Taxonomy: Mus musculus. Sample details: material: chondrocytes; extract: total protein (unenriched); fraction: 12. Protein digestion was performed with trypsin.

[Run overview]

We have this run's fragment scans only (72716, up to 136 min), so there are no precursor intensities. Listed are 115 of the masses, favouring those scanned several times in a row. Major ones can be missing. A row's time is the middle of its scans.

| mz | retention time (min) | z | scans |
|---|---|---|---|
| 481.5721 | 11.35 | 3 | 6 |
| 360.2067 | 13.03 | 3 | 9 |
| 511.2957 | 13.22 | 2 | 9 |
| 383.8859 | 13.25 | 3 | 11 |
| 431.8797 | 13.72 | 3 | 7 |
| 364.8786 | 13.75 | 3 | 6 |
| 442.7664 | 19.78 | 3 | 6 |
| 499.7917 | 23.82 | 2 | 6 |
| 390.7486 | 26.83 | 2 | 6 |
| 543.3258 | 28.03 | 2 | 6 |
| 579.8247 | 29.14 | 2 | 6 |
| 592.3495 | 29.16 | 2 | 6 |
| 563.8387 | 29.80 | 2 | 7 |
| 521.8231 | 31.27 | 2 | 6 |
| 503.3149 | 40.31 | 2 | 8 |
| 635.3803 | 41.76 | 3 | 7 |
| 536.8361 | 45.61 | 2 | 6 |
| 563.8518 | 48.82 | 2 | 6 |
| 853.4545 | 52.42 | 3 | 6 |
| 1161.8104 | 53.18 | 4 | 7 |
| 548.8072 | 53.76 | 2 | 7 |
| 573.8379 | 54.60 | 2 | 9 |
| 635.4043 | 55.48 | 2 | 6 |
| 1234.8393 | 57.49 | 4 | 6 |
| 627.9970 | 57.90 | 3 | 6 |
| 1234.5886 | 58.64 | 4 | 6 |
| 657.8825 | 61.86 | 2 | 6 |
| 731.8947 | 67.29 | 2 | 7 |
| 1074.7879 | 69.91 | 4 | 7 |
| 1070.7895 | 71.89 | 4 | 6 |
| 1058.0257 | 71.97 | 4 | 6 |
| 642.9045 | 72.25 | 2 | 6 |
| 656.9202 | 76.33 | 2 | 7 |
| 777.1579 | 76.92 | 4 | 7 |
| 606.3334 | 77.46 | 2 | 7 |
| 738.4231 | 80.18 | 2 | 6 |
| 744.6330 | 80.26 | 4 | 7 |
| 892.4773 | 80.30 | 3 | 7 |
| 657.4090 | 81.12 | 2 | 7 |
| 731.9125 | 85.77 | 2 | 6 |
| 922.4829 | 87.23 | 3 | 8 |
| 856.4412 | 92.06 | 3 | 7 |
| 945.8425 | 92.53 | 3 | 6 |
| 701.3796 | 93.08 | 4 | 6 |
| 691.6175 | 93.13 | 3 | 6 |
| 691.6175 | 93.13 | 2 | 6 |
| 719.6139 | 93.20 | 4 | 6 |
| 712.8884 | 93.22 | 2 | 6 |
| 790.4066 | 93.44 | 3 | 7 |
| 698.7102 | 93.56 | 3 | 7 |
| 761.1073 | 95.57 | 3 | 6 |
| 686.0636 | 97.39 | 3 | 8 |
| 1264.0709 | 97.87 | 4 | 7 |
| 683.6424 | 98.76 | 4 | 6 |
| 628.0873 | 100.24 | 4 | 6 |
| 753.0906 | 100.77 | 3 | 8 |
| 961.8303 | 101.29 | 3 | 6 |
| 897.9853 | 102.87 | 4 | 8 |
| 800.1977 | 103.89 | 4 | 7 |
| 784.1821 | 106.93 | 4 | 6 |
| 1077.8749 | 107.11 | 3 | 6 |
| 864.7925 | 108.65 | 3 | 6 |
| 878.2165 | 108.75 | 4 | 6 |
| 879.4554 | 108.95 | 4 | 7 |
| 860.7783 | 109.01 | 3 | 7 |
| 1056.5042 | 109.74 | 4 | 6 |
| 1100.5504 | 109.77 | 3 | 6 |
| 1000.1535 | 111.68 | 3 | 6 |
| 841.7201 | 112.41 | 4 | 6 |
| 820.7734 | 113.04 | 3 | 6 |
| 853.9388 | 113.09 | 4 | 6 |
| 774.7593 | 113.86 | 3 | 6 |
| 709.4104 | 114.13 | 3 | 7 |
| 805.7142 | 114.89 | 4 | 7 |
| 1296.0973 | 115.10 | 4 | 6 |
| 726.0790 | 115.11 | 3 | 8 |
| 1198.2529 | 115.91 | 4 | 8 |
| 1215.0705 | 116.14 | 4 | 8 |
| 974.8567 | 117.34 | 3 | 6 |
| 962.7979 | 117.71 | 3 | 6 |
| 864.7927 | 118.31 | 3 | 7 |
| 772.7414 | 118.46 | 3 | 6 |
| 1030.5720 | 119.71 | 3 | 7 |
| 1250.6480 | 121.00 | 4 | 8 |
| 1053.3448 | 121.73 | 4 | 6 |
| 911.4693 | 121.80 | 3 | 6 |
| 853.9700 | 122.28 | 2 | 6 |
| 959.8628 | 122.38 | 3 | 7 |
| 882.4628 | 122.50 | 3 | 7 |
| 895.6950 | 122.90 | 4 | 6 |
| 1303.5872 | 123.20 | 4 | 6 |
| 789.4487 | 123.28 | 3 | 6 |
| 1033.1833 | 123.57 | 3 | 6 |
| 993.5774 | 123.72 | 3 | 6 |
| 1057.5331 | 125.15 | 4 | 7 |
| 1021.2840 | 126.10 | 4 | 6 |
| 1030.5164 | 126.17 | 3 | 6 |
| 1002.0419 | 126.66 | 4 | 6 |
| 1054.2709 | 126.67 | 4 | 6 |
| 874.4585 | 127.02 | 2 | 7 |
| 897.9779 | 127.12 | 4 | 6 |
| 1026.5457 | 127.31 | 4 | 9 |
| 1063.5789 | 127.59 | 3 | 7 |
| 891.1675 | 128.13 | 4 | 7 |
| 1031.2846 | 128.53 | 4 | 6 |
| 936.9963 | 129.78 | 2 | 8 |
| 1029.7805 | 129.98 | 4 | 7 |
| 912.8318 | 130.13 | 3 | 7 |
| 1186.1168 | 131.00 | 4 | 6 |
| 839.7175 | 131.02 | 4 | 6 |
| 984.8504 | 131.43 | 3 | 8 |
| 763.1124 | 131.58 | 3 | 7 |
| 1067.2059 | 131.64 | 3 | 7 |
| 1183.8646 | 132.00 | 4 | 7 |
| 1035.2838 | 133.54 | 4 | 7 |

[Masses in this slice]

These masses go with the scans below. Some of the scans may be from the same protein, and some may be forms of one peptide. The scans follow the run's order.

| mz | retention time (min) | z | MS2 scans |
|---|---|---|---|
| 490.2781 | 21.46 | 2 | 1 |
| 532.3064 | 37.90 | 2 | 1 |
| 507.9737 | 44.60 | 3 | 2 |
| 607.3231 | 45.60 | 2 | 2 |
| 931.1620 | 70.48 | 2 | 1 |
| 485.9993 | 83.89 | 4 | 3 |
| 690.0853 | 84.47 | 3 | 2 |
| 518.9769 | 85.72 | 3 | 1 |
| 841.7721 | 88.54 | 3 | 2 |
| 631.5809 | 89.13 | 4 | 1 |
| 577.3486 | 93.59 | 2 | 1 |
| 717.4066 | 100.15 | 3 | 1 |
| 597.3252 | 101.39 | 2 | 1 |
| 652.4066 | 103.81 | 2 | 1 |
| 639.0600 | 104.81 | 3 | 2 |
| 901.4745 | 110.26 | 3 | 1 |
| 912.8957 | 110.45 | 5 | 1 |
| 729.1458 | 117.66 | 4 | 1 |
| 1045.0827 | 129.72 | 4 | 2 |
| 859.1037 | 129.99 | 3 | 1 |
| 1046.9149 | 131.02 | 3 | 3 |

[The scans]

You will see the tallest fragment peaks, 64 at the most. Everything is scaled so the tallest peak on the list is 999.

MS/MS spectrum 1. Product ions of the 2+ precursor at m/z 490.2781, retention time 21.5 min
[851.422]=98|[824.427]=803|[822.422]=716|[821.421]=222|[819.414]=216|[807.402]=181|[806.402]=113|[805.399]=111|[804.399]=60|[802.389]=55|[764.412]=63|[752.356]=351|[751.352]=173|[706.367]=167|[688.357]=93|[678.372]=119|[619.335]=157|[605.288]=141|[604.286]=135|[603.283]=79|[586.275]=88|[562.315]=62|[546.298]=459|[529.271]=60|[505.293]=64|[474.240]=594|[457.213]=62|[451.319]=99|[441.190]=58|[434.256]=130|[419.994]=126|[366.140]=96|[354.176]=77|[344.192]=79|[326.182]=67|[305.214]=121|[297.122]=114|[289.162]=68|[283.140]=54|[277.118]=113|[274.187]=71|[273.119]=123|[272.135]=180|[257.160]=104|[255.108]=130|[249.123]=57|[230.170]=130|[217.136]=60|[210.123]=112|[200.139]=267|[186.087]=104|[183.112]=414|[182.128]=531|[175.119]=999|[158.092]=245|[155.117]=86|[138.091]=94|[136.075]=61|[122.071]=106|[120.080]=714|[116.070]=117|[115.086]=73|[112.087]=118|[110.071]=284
Rank 1: (+304.21)-EAGGSVR (99%)
Annotated peaks: y1 175.119 | y2 274.187 | y6 546.298 | b1 434.256 | b2 505.293 | b3 562.315 | b4 619.335 | b5 706.367 | y1-NH3 158.092 | y2-NH3 257.160 | y3-NH3 344.192 | y6-NH3 529.271 | b5-H2O 688.357 | a5 678.372 | internal AGG 186.087 | internal AGGS 273.119 | imm(R-NH3) 112.087 | cleaved tag 305.214

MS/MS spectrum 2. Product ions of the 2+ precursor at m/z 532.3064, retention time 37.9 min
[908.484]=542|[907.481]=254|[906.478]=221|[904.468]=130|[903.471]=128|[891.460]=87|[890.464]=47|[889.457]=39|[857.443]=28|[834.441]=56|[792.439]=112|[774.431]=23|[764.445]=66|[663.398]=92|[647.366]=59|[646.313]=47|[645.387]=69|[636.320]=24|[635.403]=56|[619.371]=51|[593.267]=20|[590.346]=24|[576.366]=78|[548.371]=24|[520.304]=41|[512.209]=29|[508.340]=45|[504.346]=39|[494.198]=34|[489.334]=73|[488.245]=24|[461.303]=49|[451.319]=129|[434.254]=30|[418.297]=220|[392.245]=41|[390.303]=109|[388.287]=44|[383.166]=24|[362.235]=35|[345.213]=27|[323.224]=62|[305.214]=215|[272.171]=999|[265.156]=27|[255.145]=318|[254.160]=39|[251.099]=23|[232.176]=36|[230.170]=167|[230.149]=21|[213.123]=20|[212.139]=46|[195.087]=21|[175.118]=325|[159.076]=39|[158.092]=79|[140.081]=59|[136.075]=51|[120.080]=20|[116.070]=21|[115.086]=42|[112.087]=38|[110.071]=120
Rank 1: (+304.21)-LASSEPR (98%)
Annotated peaks: y1 175.118 | y2 272.171 | y4 488.245 | y6 646.313 | b1 418.297 | b2 489.334 | b3 576.366 | b4 663.398 | b5 792.439 | y1-NH3 158.092 | y2-H2O 254.160 | y2-NH3 255.145 | b4-H2O 645.387 | b5-H2O 774.431 | a1 390.303 | a3 548.371 | a4 635.403 | a5 764.445 | internal AS 159.076 | imm(R-NH3) 112.087 | cleaved tag 305.214

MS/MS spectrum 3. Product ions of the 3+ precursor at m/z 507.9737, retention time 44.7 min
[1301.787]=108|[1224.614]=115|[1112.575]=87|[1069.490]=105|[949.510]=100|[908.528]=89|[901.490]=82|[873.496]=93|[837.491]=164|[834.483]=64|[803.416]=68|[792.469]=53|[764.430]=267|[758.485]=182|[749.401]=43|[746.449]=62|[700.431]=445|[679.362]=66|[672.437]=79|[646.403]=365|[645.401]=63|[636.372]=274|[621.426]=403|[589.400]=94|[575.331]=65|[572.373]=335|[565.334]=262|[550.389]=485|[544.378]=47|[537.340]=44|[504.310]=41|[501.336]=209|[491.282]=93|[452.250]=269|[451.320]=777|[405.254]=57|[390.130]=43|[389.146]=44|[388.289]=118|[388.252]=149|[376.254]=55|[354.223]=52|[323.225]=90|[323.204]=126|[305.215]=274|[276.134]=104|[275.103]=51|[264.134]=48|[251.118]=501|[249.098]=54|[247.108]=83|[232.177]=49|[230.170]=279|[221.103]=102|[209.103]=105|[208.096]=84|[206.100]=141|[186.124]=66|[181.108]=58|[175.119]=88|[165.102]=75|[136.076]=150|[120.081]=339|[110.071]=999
Rank 1: (+304.21)-M(+15.99)LAQHAVK(+304.21) (99%)
Annotated peaks: y1 451.320 | y2 550.389 | y3 621.426 | y4 758.485 | b1 452.250 | b2 565.334 | b3 636.372 | b4 764.430 | b5 901.490 | b2-CH4SO 501.336 | b3-CH4SO 572.373 | b4-CH4SO 700.431 | b5-CH4SO 837.491 | b6-CH4SO 908.528 | a2 537.340 | a5 873.496 | imm(H) 110.071 | cleaved tag 305.215

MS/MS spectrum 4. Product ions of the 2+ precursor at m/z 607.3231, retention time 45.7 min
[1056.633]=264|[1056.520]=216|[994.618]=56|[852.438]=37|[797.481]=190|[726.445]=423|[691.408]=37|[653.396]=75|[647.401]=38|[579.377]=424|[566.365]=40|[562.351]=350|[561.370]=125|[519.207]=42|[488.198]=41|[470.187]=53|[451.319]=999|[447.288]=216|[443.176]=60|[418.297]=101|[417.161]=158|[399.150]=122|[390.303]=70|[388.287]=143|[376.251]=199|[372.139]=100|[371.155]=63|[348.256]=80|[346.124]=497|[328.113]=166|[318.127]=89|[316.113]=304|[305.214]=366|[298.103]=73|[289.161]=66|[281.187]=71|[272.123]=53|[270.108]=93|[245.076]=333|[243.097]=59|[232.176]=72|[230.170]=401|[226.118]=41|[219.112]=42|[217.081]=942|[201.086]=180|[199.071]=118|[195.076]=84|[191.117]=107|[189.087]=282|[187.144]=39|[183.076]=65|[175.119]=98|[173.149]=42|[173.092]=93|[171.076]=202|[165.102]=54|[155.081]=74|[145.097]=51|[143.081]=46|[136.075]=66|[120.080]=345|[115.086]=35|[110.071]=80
Rank 1: TDEAAFQK(+304.21) (99%)
Annotated peaks: y1 451.319 | y2 579.377 | y3 726.445 | y4 797.481 | b2 217.081 | b3 346.124 | b4 417.161 | b5 488.198 | y2-H2O 561.370 | y2-NH3 562.351 | b2-H2O 199.071 | b3-H2O 328.113 | b4-H2O 399.150 | b5-H2O 470.187 | a2 189.087 | a3 318.127 | internal AA-CO 115.086 | internal AA 143.081 | internal EA-CO 173.092 | internal EA-H2O 183.076 | internal AF-CO 191.117 | internal EA 201.086 | internal AF 219.112 | internal DE 245.076 | internal EAA 272.123 | internal DEA-H2O 298.103 | internal DEA 316.113 | imm(F) 120.080 | cleaved tag 305.214

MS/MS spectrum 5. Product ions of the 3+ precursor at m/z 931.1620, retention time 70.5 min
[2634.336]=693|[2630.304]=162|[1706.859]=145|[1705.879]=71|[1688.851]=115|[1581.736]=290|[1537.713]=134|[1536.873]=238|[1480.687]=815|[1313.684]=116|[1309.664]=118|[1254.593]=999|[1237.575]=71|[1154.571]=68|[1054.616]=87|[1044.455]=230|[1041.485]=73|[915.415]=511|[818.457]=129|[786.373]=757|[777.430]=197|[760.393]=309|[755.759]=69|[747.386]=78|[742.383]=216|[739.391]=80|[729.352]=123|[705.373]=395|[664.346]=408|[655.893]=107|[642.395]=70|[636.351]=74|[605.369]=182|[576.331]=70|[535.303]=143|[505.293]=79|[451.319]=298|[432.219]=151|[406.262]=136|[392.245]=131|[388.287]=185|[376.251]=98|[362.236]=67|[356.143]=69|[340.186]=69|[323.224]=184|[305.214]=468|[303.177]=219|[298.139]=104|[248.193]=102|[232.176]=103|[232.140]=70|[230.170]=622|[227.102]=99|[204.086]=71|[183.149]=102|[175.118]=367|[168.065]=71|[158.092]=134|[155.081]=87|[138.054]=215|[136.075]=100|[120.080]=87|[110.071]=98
Rank 1: (+304.21)-TEEIK(+304.21)TPEPLEEGPAEEAGR via the M+1 peak (99%)
Annotated peaks: y1 175.118 | y2 232.140 | y3 303.177 | y4 432.219 | y7 729.352 | y8 786.373 | y9 915.415 | y10 1044.455 | y12 1254.593 | y14 1480.687 | y15 1581.736 | b1 406.262 | b2 535.303 | b3 664.346 | b4 777.430 | b5²⁺ 605.369 | b6²⁺ 655.893 | b8 1536.873 | y1-NH3 158.092 | y12-NH3 1237.575 | a3 636.351 | internal GP 155.081 | internal PE 227.102 | internal PAE 298.139 | internal EPL 340.186 | cleaved tag 305.214

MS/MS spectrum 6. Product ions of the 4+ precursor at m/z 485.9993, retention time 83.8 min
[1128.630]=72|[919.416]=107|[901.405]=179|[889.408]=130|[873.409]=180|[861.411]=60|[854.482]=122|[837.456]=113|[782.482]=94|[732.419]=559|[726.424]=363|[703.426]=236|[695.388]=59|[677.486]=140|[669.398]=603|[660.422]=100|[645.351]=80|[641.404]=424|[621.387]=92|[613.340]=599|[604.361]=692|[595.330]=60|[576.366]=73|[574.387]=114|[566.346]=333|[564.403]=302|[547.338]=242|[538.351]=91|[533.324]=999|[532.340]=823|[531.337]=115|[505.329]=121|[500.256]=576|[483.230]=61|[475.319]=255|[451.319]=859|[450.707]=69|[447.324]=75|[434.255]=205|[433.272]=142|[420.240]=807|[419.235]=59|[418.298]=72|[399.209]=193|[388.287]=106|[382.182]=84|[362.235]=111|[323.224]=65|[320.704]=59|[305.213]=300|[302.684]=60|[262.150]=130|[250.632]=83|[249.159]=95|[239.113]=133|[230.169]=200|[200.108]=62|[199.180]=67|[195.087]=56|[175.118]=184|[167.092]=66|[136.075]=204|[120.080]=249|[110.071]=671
Rank 1: (+304.21)-AGLN(+0.98)EM(+15.99)VEYITHSR (50%)
Annotated peaks: y1 175.118 | y2 262.150 | y3 399.209 | y3²⁺ 200.108 | y4 500.256 | y4²⁺ 250.632 | y5 613.340 | b2 433.272 | y3-NH3 382.182 | y4-NH3 483.230 | y5-H2O 595.330 | imm(H) 110.071 | imm(Y) 136.075 | cleaved tag 305.213

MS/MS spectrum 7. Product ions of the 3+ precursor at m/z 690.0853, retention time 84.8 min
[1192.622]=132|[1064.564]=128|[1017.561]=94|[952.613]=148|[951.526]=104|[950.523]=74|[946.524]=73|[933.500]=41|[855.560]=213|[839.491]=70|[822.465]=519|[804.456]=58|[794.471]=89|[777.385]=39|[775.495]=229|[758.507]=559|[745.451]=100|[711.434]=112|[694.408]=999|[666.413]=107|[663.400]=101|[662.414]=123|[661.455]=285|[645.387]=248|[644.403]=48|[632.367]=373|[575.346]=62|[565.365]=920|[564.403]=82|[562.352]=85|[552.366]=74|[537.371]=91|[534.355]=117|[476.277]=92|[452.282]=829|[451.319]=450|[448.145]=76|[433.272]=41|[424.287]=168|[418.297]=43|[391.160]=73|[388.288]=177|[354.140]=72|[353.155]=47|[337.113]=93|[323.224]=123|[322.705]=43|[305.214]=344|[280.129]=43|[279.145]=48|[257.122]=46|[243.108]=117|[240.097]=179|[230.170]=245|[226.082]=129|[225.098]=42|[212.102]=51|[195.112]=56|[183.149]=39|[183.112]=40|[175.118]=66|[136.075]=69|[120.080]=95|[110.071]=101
Rank 1: (+304.21)-GNVGIGGSAVPPPPIK(+304.21) (99%)
Annotated peaks: y1 451.319 | y2 564.403 | y3 661.455 | y4 758.507 | y5 855.560 | y6 952.613 | b2 476.277 | b3 575.346 | b4 632.367 | b5 745.451 | b8 946.524 | b9 1017.561 | cleaved tag 305.214

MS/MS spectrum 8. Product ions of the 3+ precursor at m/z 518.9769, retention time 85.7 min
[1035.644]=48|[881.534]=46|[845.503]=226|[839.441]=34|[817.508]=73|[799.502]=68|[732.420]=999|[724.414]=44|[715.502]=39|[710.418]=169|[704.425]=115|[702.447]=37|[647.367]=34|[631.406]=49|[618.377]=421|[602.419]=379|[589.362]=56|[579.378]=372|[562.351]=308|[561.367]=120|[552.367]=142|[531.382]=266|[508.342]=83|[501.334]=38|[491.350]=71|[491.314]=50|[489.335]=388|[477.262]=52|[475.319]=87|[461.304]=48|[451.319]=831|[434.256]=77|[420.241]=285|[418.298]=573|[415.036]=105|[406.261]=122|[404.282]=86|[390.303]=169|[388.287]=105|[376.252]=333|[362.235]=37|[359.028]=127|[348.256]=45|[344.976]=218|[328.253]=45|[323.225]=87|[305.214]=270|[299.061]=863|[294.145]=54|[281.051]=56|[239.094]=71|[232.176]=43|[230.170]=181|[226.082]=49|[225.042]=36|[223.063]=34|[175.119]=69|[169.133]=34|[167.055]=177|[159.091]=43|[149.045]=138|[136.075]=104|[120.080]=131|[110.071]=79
Rank 1: (+304.21)-AIENLMQK(+304.21) (99%)
Annotated peaks: y1 451.319 | y2 579.378 | y3 710.418 | b1 376.252 | b2 489.335 | b3 618.377 | b4 732.420 | b5 845.503 | y2-H2O 561.367 | y2-NH3 562.351 | a1 348.256 | a4 704.425 | a5 817.508 | cleaved tag 305.214
Probable co-eluting peptide: (+304.21)-IIALDGDTK(+304.21) (3+), giving b2 531.382 | y2 552.367 | b3 602.419 | b4 715.502 | y4 724.414 | y5 839.441

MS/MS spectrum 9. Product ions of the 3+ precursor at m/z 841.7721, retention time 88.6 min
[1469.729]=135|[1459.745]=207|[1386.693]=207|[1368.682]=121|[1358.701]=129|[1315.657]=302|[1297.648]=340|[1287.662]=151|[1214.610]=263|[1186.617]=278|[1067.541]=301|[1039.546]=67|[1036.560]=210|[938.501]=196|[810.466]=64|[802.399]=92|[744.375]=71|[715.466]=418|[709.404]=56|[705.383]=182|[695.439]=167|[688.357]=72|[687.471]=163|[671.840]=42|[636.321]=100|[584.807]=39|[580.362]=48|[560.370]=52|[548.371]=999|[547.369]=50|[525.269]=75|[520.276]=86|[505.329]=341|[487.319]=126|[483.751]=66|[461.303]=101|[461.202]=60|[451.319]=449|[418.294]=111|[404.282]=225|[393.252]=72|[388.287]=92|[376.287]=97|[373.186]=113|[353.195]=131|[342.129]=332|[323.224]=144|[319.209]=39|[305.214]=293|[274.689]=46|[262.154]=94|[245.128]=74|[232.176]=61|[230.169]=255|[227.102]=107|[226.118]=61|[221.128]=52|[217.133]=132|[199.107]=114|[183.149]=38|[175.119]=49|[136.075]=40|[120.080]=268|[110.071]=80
Rank 1: (+304.21)-REDGGFTFTATPEDFPK(+304.21) (99%)
Annotated peaks: y1 451.319 | y2 548.371 | y2²⁺ 274.689 | y3 695.439 | y4 810.466 | y6 1036.560 | b3 705.383 | b3²⁺ 353.195 | b6²⁺ 483.751 | b7 1067.541 | b8 1214.610 | b9 1315.657 | b10 1386.693 | b11²⁺ 744.375 | b3-NH3 688.357 | b5-NH3 802.399 | b7-H2O²⁺ 525.269 | b9-H2O 1297.648 | b10-H2O 1368.682 | b11-H2O 1469.729 | a7 1039.546 | a8 1186.617 | a9 1287.662 | a10 1358.701 | internal TP 199.107 | internal FP-CO 217.133 | internal PE 227.102 | internal FP 245.128 | internal PED 342.129 | imm(F) 120.080 | cleaved tag 305.214

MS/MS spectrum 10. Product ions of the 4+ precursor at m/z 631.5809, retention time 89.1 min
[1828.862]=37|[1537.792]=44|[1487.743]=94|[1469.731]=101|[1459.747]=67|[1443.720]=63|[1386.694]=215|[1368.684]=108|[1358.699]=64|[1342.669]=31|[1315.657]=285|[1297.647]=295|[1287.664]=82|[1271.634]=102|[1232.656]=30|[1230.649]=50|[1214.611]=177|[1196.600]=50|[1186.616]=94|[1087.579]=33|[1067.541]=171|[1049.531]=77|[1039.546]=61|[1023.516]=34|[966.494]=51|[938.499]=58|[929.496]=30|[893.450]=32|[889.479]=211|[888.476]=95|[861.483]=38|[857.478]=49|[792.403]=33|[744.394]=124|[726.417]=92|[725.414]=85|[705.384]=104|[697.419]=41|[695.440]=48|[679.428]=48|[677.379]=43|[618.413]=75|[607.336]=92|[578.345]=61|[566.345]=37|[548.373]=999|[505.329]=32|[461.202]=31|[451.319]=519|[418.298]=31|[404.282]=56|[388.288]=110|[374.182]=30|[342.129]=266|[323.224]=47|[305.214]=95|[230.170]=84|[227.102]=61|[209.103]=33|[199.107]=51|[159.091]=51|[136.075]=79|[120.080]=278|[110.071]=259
Same neutral mass as scan 9, at another charge. The peaks in common include that scan's b3, b7, b8, b9, b10, y1, y2 and y3.
Rank 1: (+304.21)-REDGGFTFTATPEDFPK(+304.21) (99%)
Annotated peaks: y1 451.319 | y2 548.373 | y3 695.440 | b3 705.384 | b6 966.494 | b7 1067.541 | b8 1214.611 | b9 1315.657 | b10 1386.694 | b11 1487.743 | b14 1828.862 | b4-H2O 744.394 | b7-H2O 1049.531 | b8-H2O 1196.600 | b9-H2O 1297.647 | b10-H2O 1368.684 | b11-H2O 1469.731 | a6 938.499 | a7 1039.546 | a8 1186.616 | a9 1287.664 | a10 1358.699 | a11 1459.747 | internal TP 199.107 | internal PE 227.102 | internal PED 342.129 | imm(F) 120.080 | cleaved tag 305.214

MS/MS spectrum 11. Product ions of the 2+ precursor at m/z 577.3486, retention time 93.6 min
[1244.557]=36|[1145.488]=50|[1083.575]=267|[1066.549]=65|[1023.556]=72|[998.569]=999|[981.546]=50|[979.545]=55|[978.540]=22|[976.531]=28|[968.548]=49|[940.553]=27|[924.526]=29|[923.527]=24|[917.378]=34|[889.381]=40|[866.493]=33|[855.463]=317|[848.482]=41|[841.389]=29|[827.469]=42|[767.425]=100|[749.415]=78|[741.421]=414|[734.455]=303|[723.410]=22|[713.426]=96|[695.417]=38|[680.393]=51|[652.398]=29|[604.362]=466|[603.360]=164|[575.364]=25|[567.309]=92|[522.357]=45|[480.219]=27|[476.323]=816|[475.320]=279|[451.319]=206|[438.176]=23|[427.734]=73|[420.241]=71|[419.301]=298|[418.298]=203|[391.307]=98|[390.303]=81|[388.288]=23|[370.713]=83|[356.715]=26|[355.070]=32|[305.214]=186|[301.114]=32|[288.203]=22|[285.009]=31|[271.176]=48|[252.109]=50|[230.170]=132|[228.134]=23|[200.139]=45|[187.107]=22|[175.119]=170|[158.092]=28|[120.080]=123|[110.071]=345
Rank 1: (+304.21)-DFISVLR (99%)
Annotated peaks: y1 175.119 | y2 288.203 | y6 734.455 | b1 420.241 | b2 567.309 | b3 680.393 | b4 767.425 | b5 866.493 | y1-NH3 158.092 | y2-NH3 271.176 | b4-H2O 749.415 | b5-H2O 848.482 | a3 652.398 | imm(F) 120.080 | cleaved tag 305.214

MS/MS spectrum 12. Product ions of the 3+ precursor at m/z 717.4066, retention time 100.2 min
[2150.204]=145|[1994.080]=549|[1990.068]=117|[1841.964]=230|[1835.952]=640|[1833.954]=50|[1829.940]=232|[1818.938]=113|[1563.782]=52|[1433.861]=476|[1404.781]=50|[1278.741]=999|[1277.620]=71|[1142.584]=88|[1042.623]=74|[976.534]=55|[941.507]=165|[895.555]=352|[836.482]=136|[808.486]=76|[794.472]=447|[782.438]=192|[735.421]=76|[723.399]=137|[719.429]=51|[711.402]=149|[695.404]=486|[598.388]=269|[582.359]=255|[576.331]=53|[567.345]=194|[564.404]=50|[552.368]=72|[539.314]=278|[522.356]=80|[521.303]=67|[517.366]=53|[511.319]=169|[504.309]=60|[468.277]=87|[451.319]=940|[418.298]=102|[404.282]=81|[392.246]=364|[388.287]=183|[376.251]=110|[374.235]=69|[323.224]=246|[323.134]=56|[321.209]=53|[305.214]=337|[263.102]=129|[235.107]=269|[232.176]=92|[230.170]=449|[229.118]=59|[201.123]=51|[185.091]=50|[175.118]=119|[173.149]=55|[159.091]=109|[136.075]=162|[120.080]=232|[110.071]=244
Rank 1: (+304.21)-YVQVM(+15.99)GSGLLAEMK(+304.21) (90%)
Annotated peaks: y1 451.319 | y2 582.359 | y3 711.402 | y4 782.438 | b1 468.277 | b2 567.345 | b3 695.404 | b4 794.472 | b5 941.507 | b8 1142.584 | imm(Y) 136.075 | cleaved tag 305.214

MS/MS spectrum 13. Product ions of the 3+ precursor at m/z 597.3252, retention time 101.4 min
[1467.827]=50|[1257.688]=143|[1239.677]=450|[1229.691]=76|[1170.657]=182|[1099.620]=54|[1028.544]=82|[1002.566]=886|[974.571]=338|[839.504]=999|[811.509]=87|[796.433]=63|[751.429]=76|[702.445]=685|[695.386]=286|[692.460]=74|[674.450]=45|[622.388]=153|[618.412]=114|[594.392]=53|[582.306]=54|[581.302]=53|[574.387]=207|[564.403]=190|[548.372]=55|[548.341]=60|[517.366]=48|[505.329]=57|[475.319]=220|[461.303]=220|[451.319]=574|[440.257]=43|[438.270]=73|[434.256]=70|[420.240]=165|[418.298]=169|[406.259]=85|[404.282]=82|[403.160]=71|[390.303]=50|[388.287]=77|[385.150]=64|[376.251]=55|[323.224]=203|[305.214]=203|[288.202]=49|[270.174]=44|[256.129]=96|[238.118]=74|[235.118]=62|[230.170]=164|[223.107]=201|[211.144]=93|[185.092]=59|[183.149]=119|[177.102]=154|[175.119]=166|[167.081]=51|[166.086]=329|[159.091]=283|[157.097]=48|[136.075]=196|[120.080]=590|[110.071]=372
Rank 1: (+304.21)-LGFEGGQTPFYIR via the M+1 peak (90%)
Annotated peaks: y1 175.119 | y2 288.202 | y5 695.386 | y6 796.433 | b1 418.298 | b2 475.319 | b3 622.388 | b4 751.429 | y4-NH3 581.302 | a1 390.303 | a3 594.392 | imm(F) 120.080 | imm(Y) 136.075 | cleaved tag 305.214 | y4-NH3 M+1 582.306

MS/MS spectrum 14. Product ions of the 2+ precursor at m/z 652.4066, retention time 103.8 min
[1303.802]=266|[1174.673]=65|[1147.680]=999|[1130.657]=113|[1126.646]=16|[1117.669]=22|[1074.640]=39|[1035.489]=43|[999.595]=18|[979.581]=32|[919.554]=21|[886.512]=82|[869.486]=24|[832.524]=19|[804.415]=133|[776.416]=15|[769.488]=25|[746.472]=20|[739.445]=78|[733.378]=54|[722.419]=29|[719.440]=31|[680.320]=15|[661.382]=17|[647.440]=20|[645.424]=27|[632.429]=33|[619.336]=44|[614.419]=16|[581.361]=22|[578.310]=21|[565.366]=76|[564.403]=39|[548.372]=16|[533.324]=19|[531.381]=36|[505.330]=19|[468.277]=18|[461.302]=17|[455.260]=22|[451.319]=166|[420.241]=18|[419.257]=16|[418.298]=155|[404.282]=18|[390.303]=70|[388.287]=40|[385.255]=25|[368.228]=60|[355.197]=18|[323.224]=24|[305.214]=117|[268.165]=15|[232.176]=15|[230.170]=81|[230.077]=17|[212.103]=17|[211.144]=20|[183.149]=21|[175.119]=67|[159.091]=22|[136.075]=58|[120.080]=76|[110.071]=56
Rank 1: (+304.21)-IFPGLSPLR (99%)
Annotated peaks: y1 175.119 | y3 385.255 | y7 739.445 | y8 886.512 | b1 418.298 | b2 565.366 | b4 719.440 | b5 832.524 | b6 919.554 | y3-NH3 368.228 | y4-NH3 455.260 | y7-NH3 722.419 | y8-NH3 869.486 | a1 390.303 | prec 1303.802 | internal PGL 268.165 | internal PGLS 355.197 | imm(F) 120.080 | cleaved tag 305.214

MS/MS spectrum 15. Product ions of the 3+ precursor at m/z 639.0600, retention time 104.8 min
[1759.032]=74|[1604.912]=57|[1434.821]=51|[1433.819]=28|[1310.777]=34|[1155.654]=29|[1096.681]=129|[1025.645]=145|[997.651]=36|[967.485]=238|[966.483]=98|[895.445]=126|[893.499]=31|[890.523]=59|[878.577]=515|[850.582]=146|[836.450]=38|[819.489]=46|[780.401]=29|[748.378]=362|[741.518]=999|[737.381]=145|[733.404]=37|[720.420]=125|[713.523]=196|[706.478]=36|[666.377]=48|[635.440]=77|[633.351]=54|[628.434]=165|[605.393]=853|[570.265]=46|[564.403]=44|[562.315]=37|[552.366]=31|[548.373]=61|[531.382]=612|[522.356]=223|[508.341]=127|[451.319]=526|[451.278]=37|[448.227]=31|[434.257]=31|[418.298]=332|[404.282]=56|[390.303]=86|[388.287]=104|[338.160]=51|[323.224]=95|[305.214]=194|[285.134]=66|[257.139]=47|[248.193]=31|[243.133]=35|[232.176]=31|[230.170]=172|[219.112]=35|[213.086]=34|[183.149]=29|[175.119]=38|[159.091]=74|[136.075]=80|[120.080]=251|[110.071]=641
Rank 1: (+304.21)-LLPLHFAVDPGK(+304.21) (99%)
Annotated peaks: y1 451.319 | y2 508.341 | y3 605.393 | y4 720.420 | y5 819.489 | y6 890.523 | b1 418.298 | b2 531.382 | b3 628.434 | b4 741.518 | b5 878.577 | b6 1025.645 | b7 1096.681 | b9 1310.777 | a1 390.303 | a4 713.523 | a5 850.582 | a6 997.651 | internal DP 213.086 | internal FA 219.112 | internal HF-CO 257.139 | internal HF 285.134 | imm(H) 110.071 | imm(F) 120.080 | cleaved tag 305.214
Probable co-eluting peptide: (+304.21)-EQADFAIEALAK(+304.21) (3+), giving y2 522.356 | b2 562.315 | b3 633.351 | y3 635.440 | y4 706.478 | b4 748.378 | b5 895.445 | b6 966.483

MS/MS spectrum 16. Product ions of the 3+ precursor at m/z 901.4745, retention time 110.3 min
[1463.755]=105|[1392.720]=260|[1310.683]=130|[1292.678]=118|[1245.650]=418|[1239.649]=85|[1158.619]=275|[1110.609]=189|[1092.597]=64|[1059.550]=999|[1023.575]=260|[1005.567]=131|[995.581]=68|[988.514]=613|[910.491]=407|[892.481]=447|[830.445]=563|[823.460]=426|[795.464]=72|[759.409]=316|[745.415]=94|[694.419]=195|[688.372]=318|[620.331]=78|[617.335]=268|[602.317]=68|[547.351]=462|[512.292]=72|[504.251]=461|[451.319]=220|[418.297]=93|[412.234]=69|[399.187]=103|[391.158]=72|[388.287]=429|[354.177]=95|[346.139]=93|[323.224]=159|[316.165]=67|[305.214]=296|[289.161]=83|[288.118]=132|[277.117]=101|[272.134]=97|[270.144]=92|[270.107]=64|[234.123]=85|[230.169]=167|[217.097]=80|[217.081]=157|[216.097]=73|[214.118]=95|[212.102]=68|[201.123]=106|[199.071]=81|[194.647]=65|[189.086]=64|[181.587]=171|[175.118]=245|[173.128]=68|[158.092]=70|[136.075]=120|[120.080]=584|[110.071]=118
Rank 1: K(+304.21)NFESLSEAFSVASAAAALSQNR (99%)
Annotated peaks: y1 175.118 | y2 289.161 | y4 504.251 | y5 617.335 | y6 688.372 | y7 759.409 | y8 830.445 | y10 988.514 | y11 1059.550 | y12 1158.619 | y13 1245.650 | y14 1392.720 | y15 1463.755 | b2 547.351 | b3 694.419 | b4 823.460 | b4²⁺ 412.234 | b5 910.491 | b6 1023.575 | b6²⁺ 512.292 | b7 1110.609 | b8 1239.649 | b8²⁺ 620.331 | b9 1310.683 | y1-NH3 158.092 | y2-NH3 272.134 | b5-H2O 892.481 | b6-H2O 1005.567 | b7-H2O 1092.597 | b9-H2O 1292.678 | a4 795.464 | a6 995.581 | internal SL-CO 173.128 | internal ES-CO 189.086 | internal ES-H2O 199.071 | internal SL 201.123 | internal AAA 214.118 | internal SQ 216.097 | internal ES 217.081 | internal SEA-H2O 270.107 | internal FE 277.117 | internal SEA 288.118 | internal NFE 391.158 | imm(F) 120.080 | cleaved tag 305.214

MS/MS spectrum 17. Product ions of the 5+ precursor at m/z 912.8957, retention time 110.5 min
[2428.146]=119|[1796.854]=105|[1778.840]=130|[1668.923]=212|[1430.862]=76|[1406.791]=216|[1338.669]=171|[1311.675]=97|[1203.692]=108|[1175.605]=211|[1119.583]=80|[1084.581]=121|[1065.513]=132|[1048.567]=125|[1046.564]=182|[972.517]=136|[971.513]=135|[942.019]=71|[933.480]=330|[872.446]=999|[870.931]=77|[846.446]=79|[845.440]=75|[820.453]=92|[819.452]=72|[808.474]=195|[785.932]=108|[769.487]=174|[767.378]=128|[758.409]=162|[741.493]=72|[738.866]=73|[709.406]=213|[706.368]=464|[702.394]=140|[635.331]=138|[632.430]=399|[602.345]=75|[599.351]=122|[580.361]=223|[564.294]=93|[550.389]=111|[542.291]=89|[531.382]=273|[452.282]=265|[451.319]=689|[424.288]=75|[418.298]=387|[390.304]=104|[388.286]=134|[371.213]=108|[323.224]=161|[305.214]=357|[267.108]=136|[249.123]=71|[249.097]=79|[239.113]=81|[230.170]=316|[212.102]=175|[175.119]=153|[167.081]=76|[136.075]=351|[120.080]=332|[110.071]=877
Rank 1: unassigned

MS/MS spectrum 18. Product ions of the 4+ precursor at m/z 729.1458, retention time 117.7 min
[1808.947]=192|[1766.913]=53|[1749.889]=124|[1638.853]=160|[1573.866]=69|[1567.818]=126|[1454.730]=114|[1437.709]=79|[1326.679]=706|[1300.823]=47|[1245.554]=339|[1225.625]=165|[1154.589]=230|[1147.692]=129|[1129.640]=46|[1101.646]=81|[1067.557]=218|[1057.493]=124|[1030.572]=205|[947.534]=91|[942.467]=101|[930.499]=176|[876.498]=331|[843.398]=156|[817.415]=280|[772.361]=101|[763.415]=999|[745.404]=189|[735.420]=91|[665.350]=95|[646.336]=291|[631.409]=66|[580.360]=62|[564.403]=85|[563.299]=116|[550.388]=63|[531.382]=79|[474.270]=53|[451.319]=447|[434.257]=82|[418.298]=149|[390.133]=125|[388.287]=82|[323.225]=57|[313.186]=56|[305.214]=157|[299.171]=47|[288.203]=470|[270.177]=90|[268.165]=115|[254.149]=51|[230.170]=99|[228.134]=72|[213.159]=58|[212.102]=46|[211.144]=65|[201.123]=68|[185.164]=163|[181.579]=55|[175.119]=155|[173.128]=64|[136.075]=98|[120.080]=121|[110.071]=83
Rank 1: (+304.21)-EETVLATVQALQTASHLSQQADLR (99%)
Annotated peaks: y1 175.119 | y2 288.203 | y4 474.270 | y7 817.415 | y8 930.499 | y9 1067.557 | y10 1154.589 | y11 1225.625 | y12 1326.679 | y13 1454.730 | y14 1567.818 | y15 1638.853 | y16 1766.913 | b1 434.257 | b2 563.299 | b4 763.415 | b5 876.498 | b6 947.534 | y13-NH3 1437.709 | y16-NH3 1749.889 | b3-H2O 646.336 | b4-H2O 745.404 | b7-H2O 1030.572 | b8-H2O 1129.640 | a4 735.420 | internal TV-CO 173.128 | internal VL-CO 185.164 | internal TV 201.123 | internal VL 213.159 | internal VQ 228.134 | internal VQA 299.171 | internal QAL 313.186 | imm(H) 110.071 | cleaved tag 305.214

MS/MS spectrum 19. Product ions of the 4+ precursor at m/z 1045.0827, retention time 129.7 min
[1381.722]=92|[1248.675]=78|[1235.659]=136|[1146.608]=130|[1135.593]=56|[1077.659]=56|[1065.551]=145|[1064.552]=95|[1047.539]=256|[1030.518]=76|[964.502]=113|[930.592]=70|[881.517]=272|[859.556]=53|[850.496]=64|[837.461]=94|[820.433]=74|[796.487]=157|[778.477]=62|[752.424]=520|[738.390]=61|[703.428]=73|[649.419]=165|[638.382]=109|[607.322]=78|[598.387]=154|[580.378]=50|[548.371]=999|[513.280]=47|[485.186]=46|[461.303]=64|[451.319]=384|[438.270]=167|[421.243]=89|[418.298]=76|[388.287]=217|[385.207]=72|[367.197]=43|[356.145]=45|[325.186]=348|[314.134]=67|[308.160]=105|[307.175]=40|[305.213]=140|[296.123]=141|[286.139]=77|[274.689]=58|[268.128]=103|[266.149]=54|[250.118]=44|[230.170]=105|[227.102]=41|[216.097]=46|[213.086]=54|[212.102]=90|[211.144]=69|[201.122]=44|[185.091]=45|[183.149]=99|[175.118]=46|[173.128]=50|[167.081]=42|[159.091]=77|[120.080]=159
Rank 1: NPILWNVADVVIK(+304.21)FPEEEAPSTVLSQSLFTPK(+304.21) (90%)
Annotated peaks: y1 451.319 | y2 548.371 | y2²⁺ 274.689 | y3 649.419 | y4 796.487 | b2 212.102 | b3 325.186 | b4 438.270 | b6 738.390 | b7 837.461 | y4-H2O 778.477 | b3-H2O 307.175 | b3-NH3 308.160 | b4-NH3 421.243 | b5-NH3 607.322 | b7-NH3 820.433 | internal PS-H2O 167.081 | internal TV-CO 173.128 | internal PI-CO 183.149 | internal PS 185.091 | internal TV 201.122 | internal PI 211.144 | internal SQ 216.097 | internal PE 227.102 | internal VAD 286.139 | internal PEE 356.145 | internal VADV 385.207 | internal PEEE 485.186 | internal LWNV 513.280 | internal K(+304.21)F 580.378 | imm(F) 120.080 | imm(W) 159.091 | cleaved tag 305.213

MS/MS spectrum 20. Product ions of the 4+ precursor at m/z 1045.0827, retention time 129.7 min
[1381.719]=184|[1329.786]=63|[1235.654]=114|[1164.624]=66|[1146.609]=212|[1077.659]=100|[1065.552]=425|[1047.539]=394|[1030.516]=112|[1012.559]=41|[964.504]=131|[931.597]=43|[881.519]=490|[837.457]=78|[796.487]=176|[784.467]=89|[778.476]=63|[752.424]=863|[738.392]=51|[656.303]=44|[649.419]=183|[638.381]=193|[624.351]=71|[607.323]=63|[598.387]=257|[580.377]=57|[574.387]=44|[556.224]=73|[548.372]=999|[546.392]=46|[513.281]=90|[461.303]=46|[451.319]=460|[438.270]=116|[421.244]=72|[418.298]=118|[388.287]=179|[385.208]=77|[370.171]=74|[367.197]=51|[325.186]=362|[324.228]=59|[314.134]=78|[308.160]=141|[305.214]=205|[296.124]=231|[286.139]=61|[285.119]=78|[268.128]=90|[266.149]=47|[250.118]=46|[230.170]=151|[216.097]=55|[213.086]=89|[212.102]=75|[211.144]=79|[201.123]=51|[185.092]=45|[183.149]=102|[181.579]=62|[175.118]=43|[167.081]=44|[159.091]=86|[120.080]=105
The same precursor as scan 19 and at about the same time. The peaks in common include scan 19's b3, b4, b6, b7, y1, y2, y3 and y4.
Rank 1: NPILWNVADVVIK(+304.21)FPEEEAPSTVLSQSLFTPK(+304.21) (90%)
Annotated peaks: y1 451.319 | y2 548.372 | y3 649.419 | y4 796.487 | b2 212.102 | b3 325.186 | b4 438.270 | b5 624.351 | b6 738.392 | b7 837.457 | y4-H2O 778.476 | b3-NH3 308.160 | b4-NH3 421.244 | b5-NH3 607.323 | internal VAD 286.139 | internal PIL 324.228 | internal VADV 385.208 | internal LWNV 513.281 | internal PEEEA 556.224 | imm(F) 120.080 | imm(W) 159.091 | cleaved tag 305.214

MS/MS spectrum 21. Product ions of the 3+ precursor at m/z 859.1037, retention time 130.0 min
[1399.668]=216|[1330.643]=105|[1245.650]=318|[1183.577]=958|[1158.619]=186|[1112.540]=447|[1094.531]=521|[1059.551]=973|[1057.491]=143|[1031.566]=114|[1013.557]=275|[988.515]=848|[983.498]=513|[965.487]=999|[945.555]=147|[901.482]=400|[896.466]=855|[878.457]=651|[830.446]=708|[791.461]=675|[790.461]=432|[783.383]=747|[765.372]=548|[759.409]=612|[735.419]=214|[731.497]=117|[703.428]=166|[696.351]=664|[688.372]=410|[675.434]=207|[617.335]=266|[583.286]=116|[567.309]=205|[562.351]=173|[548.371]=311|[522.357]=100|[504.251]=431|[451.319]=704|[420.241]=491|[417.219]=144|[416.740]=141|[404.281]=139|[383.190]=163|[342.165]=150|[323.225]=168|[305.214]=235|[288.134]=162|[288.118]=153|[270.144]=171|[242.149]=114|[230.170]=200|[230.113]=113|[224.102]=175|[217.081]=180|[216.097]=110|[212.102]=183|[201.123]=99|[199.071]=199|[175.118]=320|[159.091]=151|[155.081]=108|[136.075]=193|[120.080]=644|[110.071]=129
Against scan 16, this peptide measures about 127.11 Da lighter. Recurring here: that scan's y5, y6, y7, y8, y10, y11, y12 and y13. Moved by the same mass: that scan's b2 to 420.241 (b1 here), b3 to 567.309 (b2 here), b4 to 696.351 (b3 here), b5 to 783.383 (b4 here), b6 to 896.466 (b5 here).
Rank 1: (+304.21)-N(+0.98)FESLSEAFSVASAAAALSQNR (99%)
Annotated peaks: y1 175.118 | y3 417.219 | y4 504.251 | y5 617.335 | y6 688.372 | y7 759.409 | y8 830.446 | y9 901.482 | y10 988.515 | y11 1059.551 | y12 1158.619 | y13 1245.650 | b1 420.241 | b2 567.309 | b3 696.351 | b4 783.383 | b5 896.466 | b6 983.498 | b7 1112.540 | b8 1183.577 | b9 1330.643 | b4-H2O 765.372 | b5-H2O 878.457 | b6-H2O 965.487 | b7-H2O 1094.531 | b10-H2O 1399.668 | internal ES-H2O 199.071 | internal SL 201.123 | internal ASA-H2O 212.102 | internal SQ 216.097 | internal ES 217.081 | internal ASA 230.113 | internal SEA 288.118 | imm(F) 120.080 | cleaved tag 305.214

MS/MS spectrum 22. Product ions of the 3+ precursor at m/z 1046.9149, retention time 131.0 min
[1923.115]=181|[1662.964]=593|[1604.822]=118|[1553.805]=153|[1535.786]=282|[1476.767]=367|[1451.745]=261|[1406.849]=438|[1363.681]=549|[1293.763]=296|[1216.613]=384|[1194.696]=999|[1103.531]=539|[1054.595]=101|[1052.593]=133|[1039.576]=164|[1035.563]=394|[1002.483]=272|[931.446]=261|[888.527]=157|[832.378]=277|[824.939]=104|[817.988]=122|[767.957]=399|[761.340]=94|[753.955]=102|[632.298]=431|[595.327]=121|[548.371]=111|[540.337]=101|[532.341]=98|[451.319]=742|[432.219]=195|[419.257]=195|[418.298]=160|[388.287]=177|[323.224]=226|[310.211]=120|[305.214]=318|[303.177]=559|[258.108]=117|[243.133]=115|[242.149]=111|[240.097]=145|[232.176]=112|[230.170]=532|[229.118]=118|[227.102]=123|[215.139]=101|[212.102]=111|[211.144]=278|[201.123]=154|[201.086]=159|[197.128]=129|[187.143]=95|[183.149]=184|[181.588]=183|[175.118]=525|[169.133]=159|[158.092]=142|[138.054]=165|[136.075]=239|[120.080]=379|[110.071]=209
Rank 1: (+304.21)-NLDK(+304.21)DVLQQLFLTAVAEAEEQR (99%)
Annotated peaks: y1 175.118 | y2 303.177 | y3 432.219 | y5 632.298 | y6 761.340 | y7 832.378 | y8 931.446 | y9 1002.483 | y10 1103.531 | y11 1216.613 | y12 1363.681 | y13 1476.767 | y14 1604.822 | b1 419.257 | b2 532.341 | b4²⁺ 540.337 | b5 1194.696 | b6 1293.763 | b7 1406.849 | b8²⁺ 767.957 | b9 1662.964 | b10²⁺ 888.527 | b11 1923.115 | y1-NH3 158.092 | internal LT-CO 187.143 | internal LT-H2O 197.128 | internal AE 201.086 | internal LD-CO 201.123 | internal LT 215.139 | internal LD 229.118 | internal EQ-H2O 240.097 | internal LQ 242.149 | internal EQ 258.108 | imm(F) 120.080 | cleaved tag 305.214

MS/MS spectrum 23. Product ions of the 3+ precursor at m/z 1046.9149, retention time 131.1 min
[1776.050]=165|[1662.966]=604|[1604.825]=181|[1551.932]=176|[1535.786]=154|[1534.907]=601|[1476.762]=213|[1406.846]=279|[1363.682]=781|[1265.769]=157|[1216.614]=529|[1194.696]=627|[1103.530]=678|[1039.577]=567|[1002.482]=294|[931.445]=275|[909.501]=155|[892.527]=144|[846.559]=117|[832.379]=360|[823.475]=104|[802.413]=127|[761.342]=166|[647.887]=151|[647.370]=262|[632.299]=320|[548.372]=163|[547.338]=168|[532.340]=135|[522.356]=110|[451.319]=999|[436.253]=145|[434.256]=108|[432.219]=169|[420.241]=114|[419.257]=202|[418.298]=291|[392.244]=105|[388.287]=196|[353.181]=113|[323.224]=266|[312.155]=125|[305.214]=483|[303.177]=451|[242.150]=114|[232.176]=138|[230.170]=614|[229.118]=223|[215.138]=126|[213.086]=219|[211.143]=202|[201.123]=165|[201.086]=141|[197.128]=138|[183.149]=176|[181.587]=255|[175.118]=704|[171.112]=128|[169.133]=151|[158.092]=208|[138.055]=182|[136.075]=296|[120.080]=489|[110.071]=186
The same precursor as scan 22 and at about the same time. The peaks in common include that scan's y7, y8, y9, y10, y11, y12, y13 and y14.
Rank 1: (+304.21)-NLDK(+304.21)DVLQQLFLTAVAEAEEQR (99%)
Annotated peaks: y1 175.118 | y2 303.177 | y3 432.219 | y5 632.299 | y6 761.342 | y7 832.379 | y8 931.445 | y9 1002.482 | y10 1103.530 | y11 1216.614 | y12 1363.682 | y13 1476.762 | y14 1604.825 | b1 419.257 | b2 532.340 | b3 647.370 | b5 1194.696 | b7 1406.846 | b8 1534.907 | b9 1662.966 | b10 1776.050 | y1-NH3 158.092 | b9-NH3²⁺ 823.475 | internal AV 171.112 | internal LT-H2O 197.128 | internal AE 201.086 | internal LD-CO 201.123 | internal LT 215.138 | internal LD 229.118 | internal LQ 242.150 | imm(F) 120.080 | cleaved tag 305.214

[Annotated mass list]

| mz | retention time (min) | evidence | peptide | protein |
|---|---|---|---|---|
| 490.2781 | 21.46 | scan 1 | (+304.21)-EAGGSVR | Rrp15 |
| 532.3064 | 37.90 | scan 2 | (+304.21)-LASSEPR | Otud7a (or a close relative) |
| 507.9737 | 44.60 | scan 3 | (+304.21)-M(+15.99)LAQHAVK(+304.21) | Rpn2 |
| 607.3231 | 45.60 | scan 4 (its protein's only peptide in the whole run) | TDEAAFQK(+304.21) | S100a4 (rests on one peptide) |
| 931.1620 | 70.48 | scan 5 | (+304.21)-TEEIK(+304.21)TPEPLEEGPAEEAGR via the M+1 peak | Carmil1 |
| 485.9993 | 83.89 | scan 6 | (+304.21)-AGLN(+0.98)EM(+15.99)VEYITHSR (only a guess) | Ppp2r5d, if the peptide is right |
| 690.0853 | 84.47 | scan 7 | (+304.21)-GNVGIGGSAVPPPPIK(+304.21) | Ythdf3 |
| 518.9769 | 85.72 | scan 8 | (+304.21)-AIENLMQK(+304.21) | Zng1 |
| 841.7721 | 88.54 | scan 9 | (+304.21)-REDGGFTFTATPEDFPK(+304.21) | Tbl2 |
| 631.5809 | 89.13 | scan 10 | (+304.21)-REDGGFTFTATPEDFPK(+304.21) | Tbl2 |
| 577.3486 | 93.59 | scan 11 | (+304.21)-DFISVLR | Rrp15 |
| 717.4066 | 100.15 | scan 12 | (+304.21)-YVQVM(+15.99)GSGLLAEMK(+304.21) | Carmil1 |
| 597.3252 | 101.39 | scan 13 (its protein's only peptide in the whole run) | (+304.21)-LGFEGGQTPFYIR via the M+1 peak | Mrpl15 (rests on one peptide) |
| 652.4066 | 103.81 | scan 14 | (+304.21)-IFPGLSPLR | Carmil1 |
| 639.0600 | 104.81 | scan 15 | (+304.21)-LLPLHFAVDPGK(+304.21) | Otud7a (or a close relative) |
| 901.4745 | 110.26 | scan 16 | K(+304.21)NFESLSEAFSVASAAAALSQNR | Rpn2 |
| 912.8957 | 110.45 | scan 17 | unknown | - |
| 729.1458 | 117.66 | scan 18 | (+304.21)-EETVLATVQALQTASHLSQQADLR | Rpn2 |
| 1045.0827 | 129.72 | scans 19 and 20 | NPILWNVADVVIK(+304.21)FPEEEAPSTVLSQSLFTPK(+304.21) | Rpn2 |
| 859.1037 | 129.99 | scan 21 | (+304.21)-N(+0.98)FESLSEAFSVASAAAALSQNR | Rpn2 |
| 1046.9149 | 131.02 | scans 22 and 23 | (+304.21)-NLDK(+304.21)DVLQQLFLTAVAEAEEQR | Zng1 |

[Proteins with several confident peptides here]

- Scans 1 and 11: 2 peptides of RRP15-like protein (Rrp15, Q9CYX7). These scans cover residues 190-196 and 209-215 of its 281 residues.
- Scans 2 and 15: 2 peptides of OTU domain-containing protein 7A (Otud7a, Q8R554). These scans cover residues 275-281 and 398-409 of its 926 residues. Each could also come from a close relative.
- Scans 3, 16, 18, 19, 20 and 21: 5 peptides of Dolichyl-diphosphooligosaccharide--protein glycosyltransferase subunit 2 (Rpn2, Q9DBG6). These scans cover residues 155-178, 244-266, 492-523 and 620-627 of its 631 residues.
- Scans 5, 12 and 14: 3 peptides of F-actin-uncapping protein LRRC16A (Carmil1, Q6EDY6). These scans cover residues 117-125, 1125-1144 and 1160-1173 of its 1374 residues.
- Scans 8, 22 and 23: 2 peptides of Zinc-regulated GTPase metalloprotein activator 1 (Zng1, Q8VEH6). These scans cover residues 117-124 and 360-381 of its 393 residues.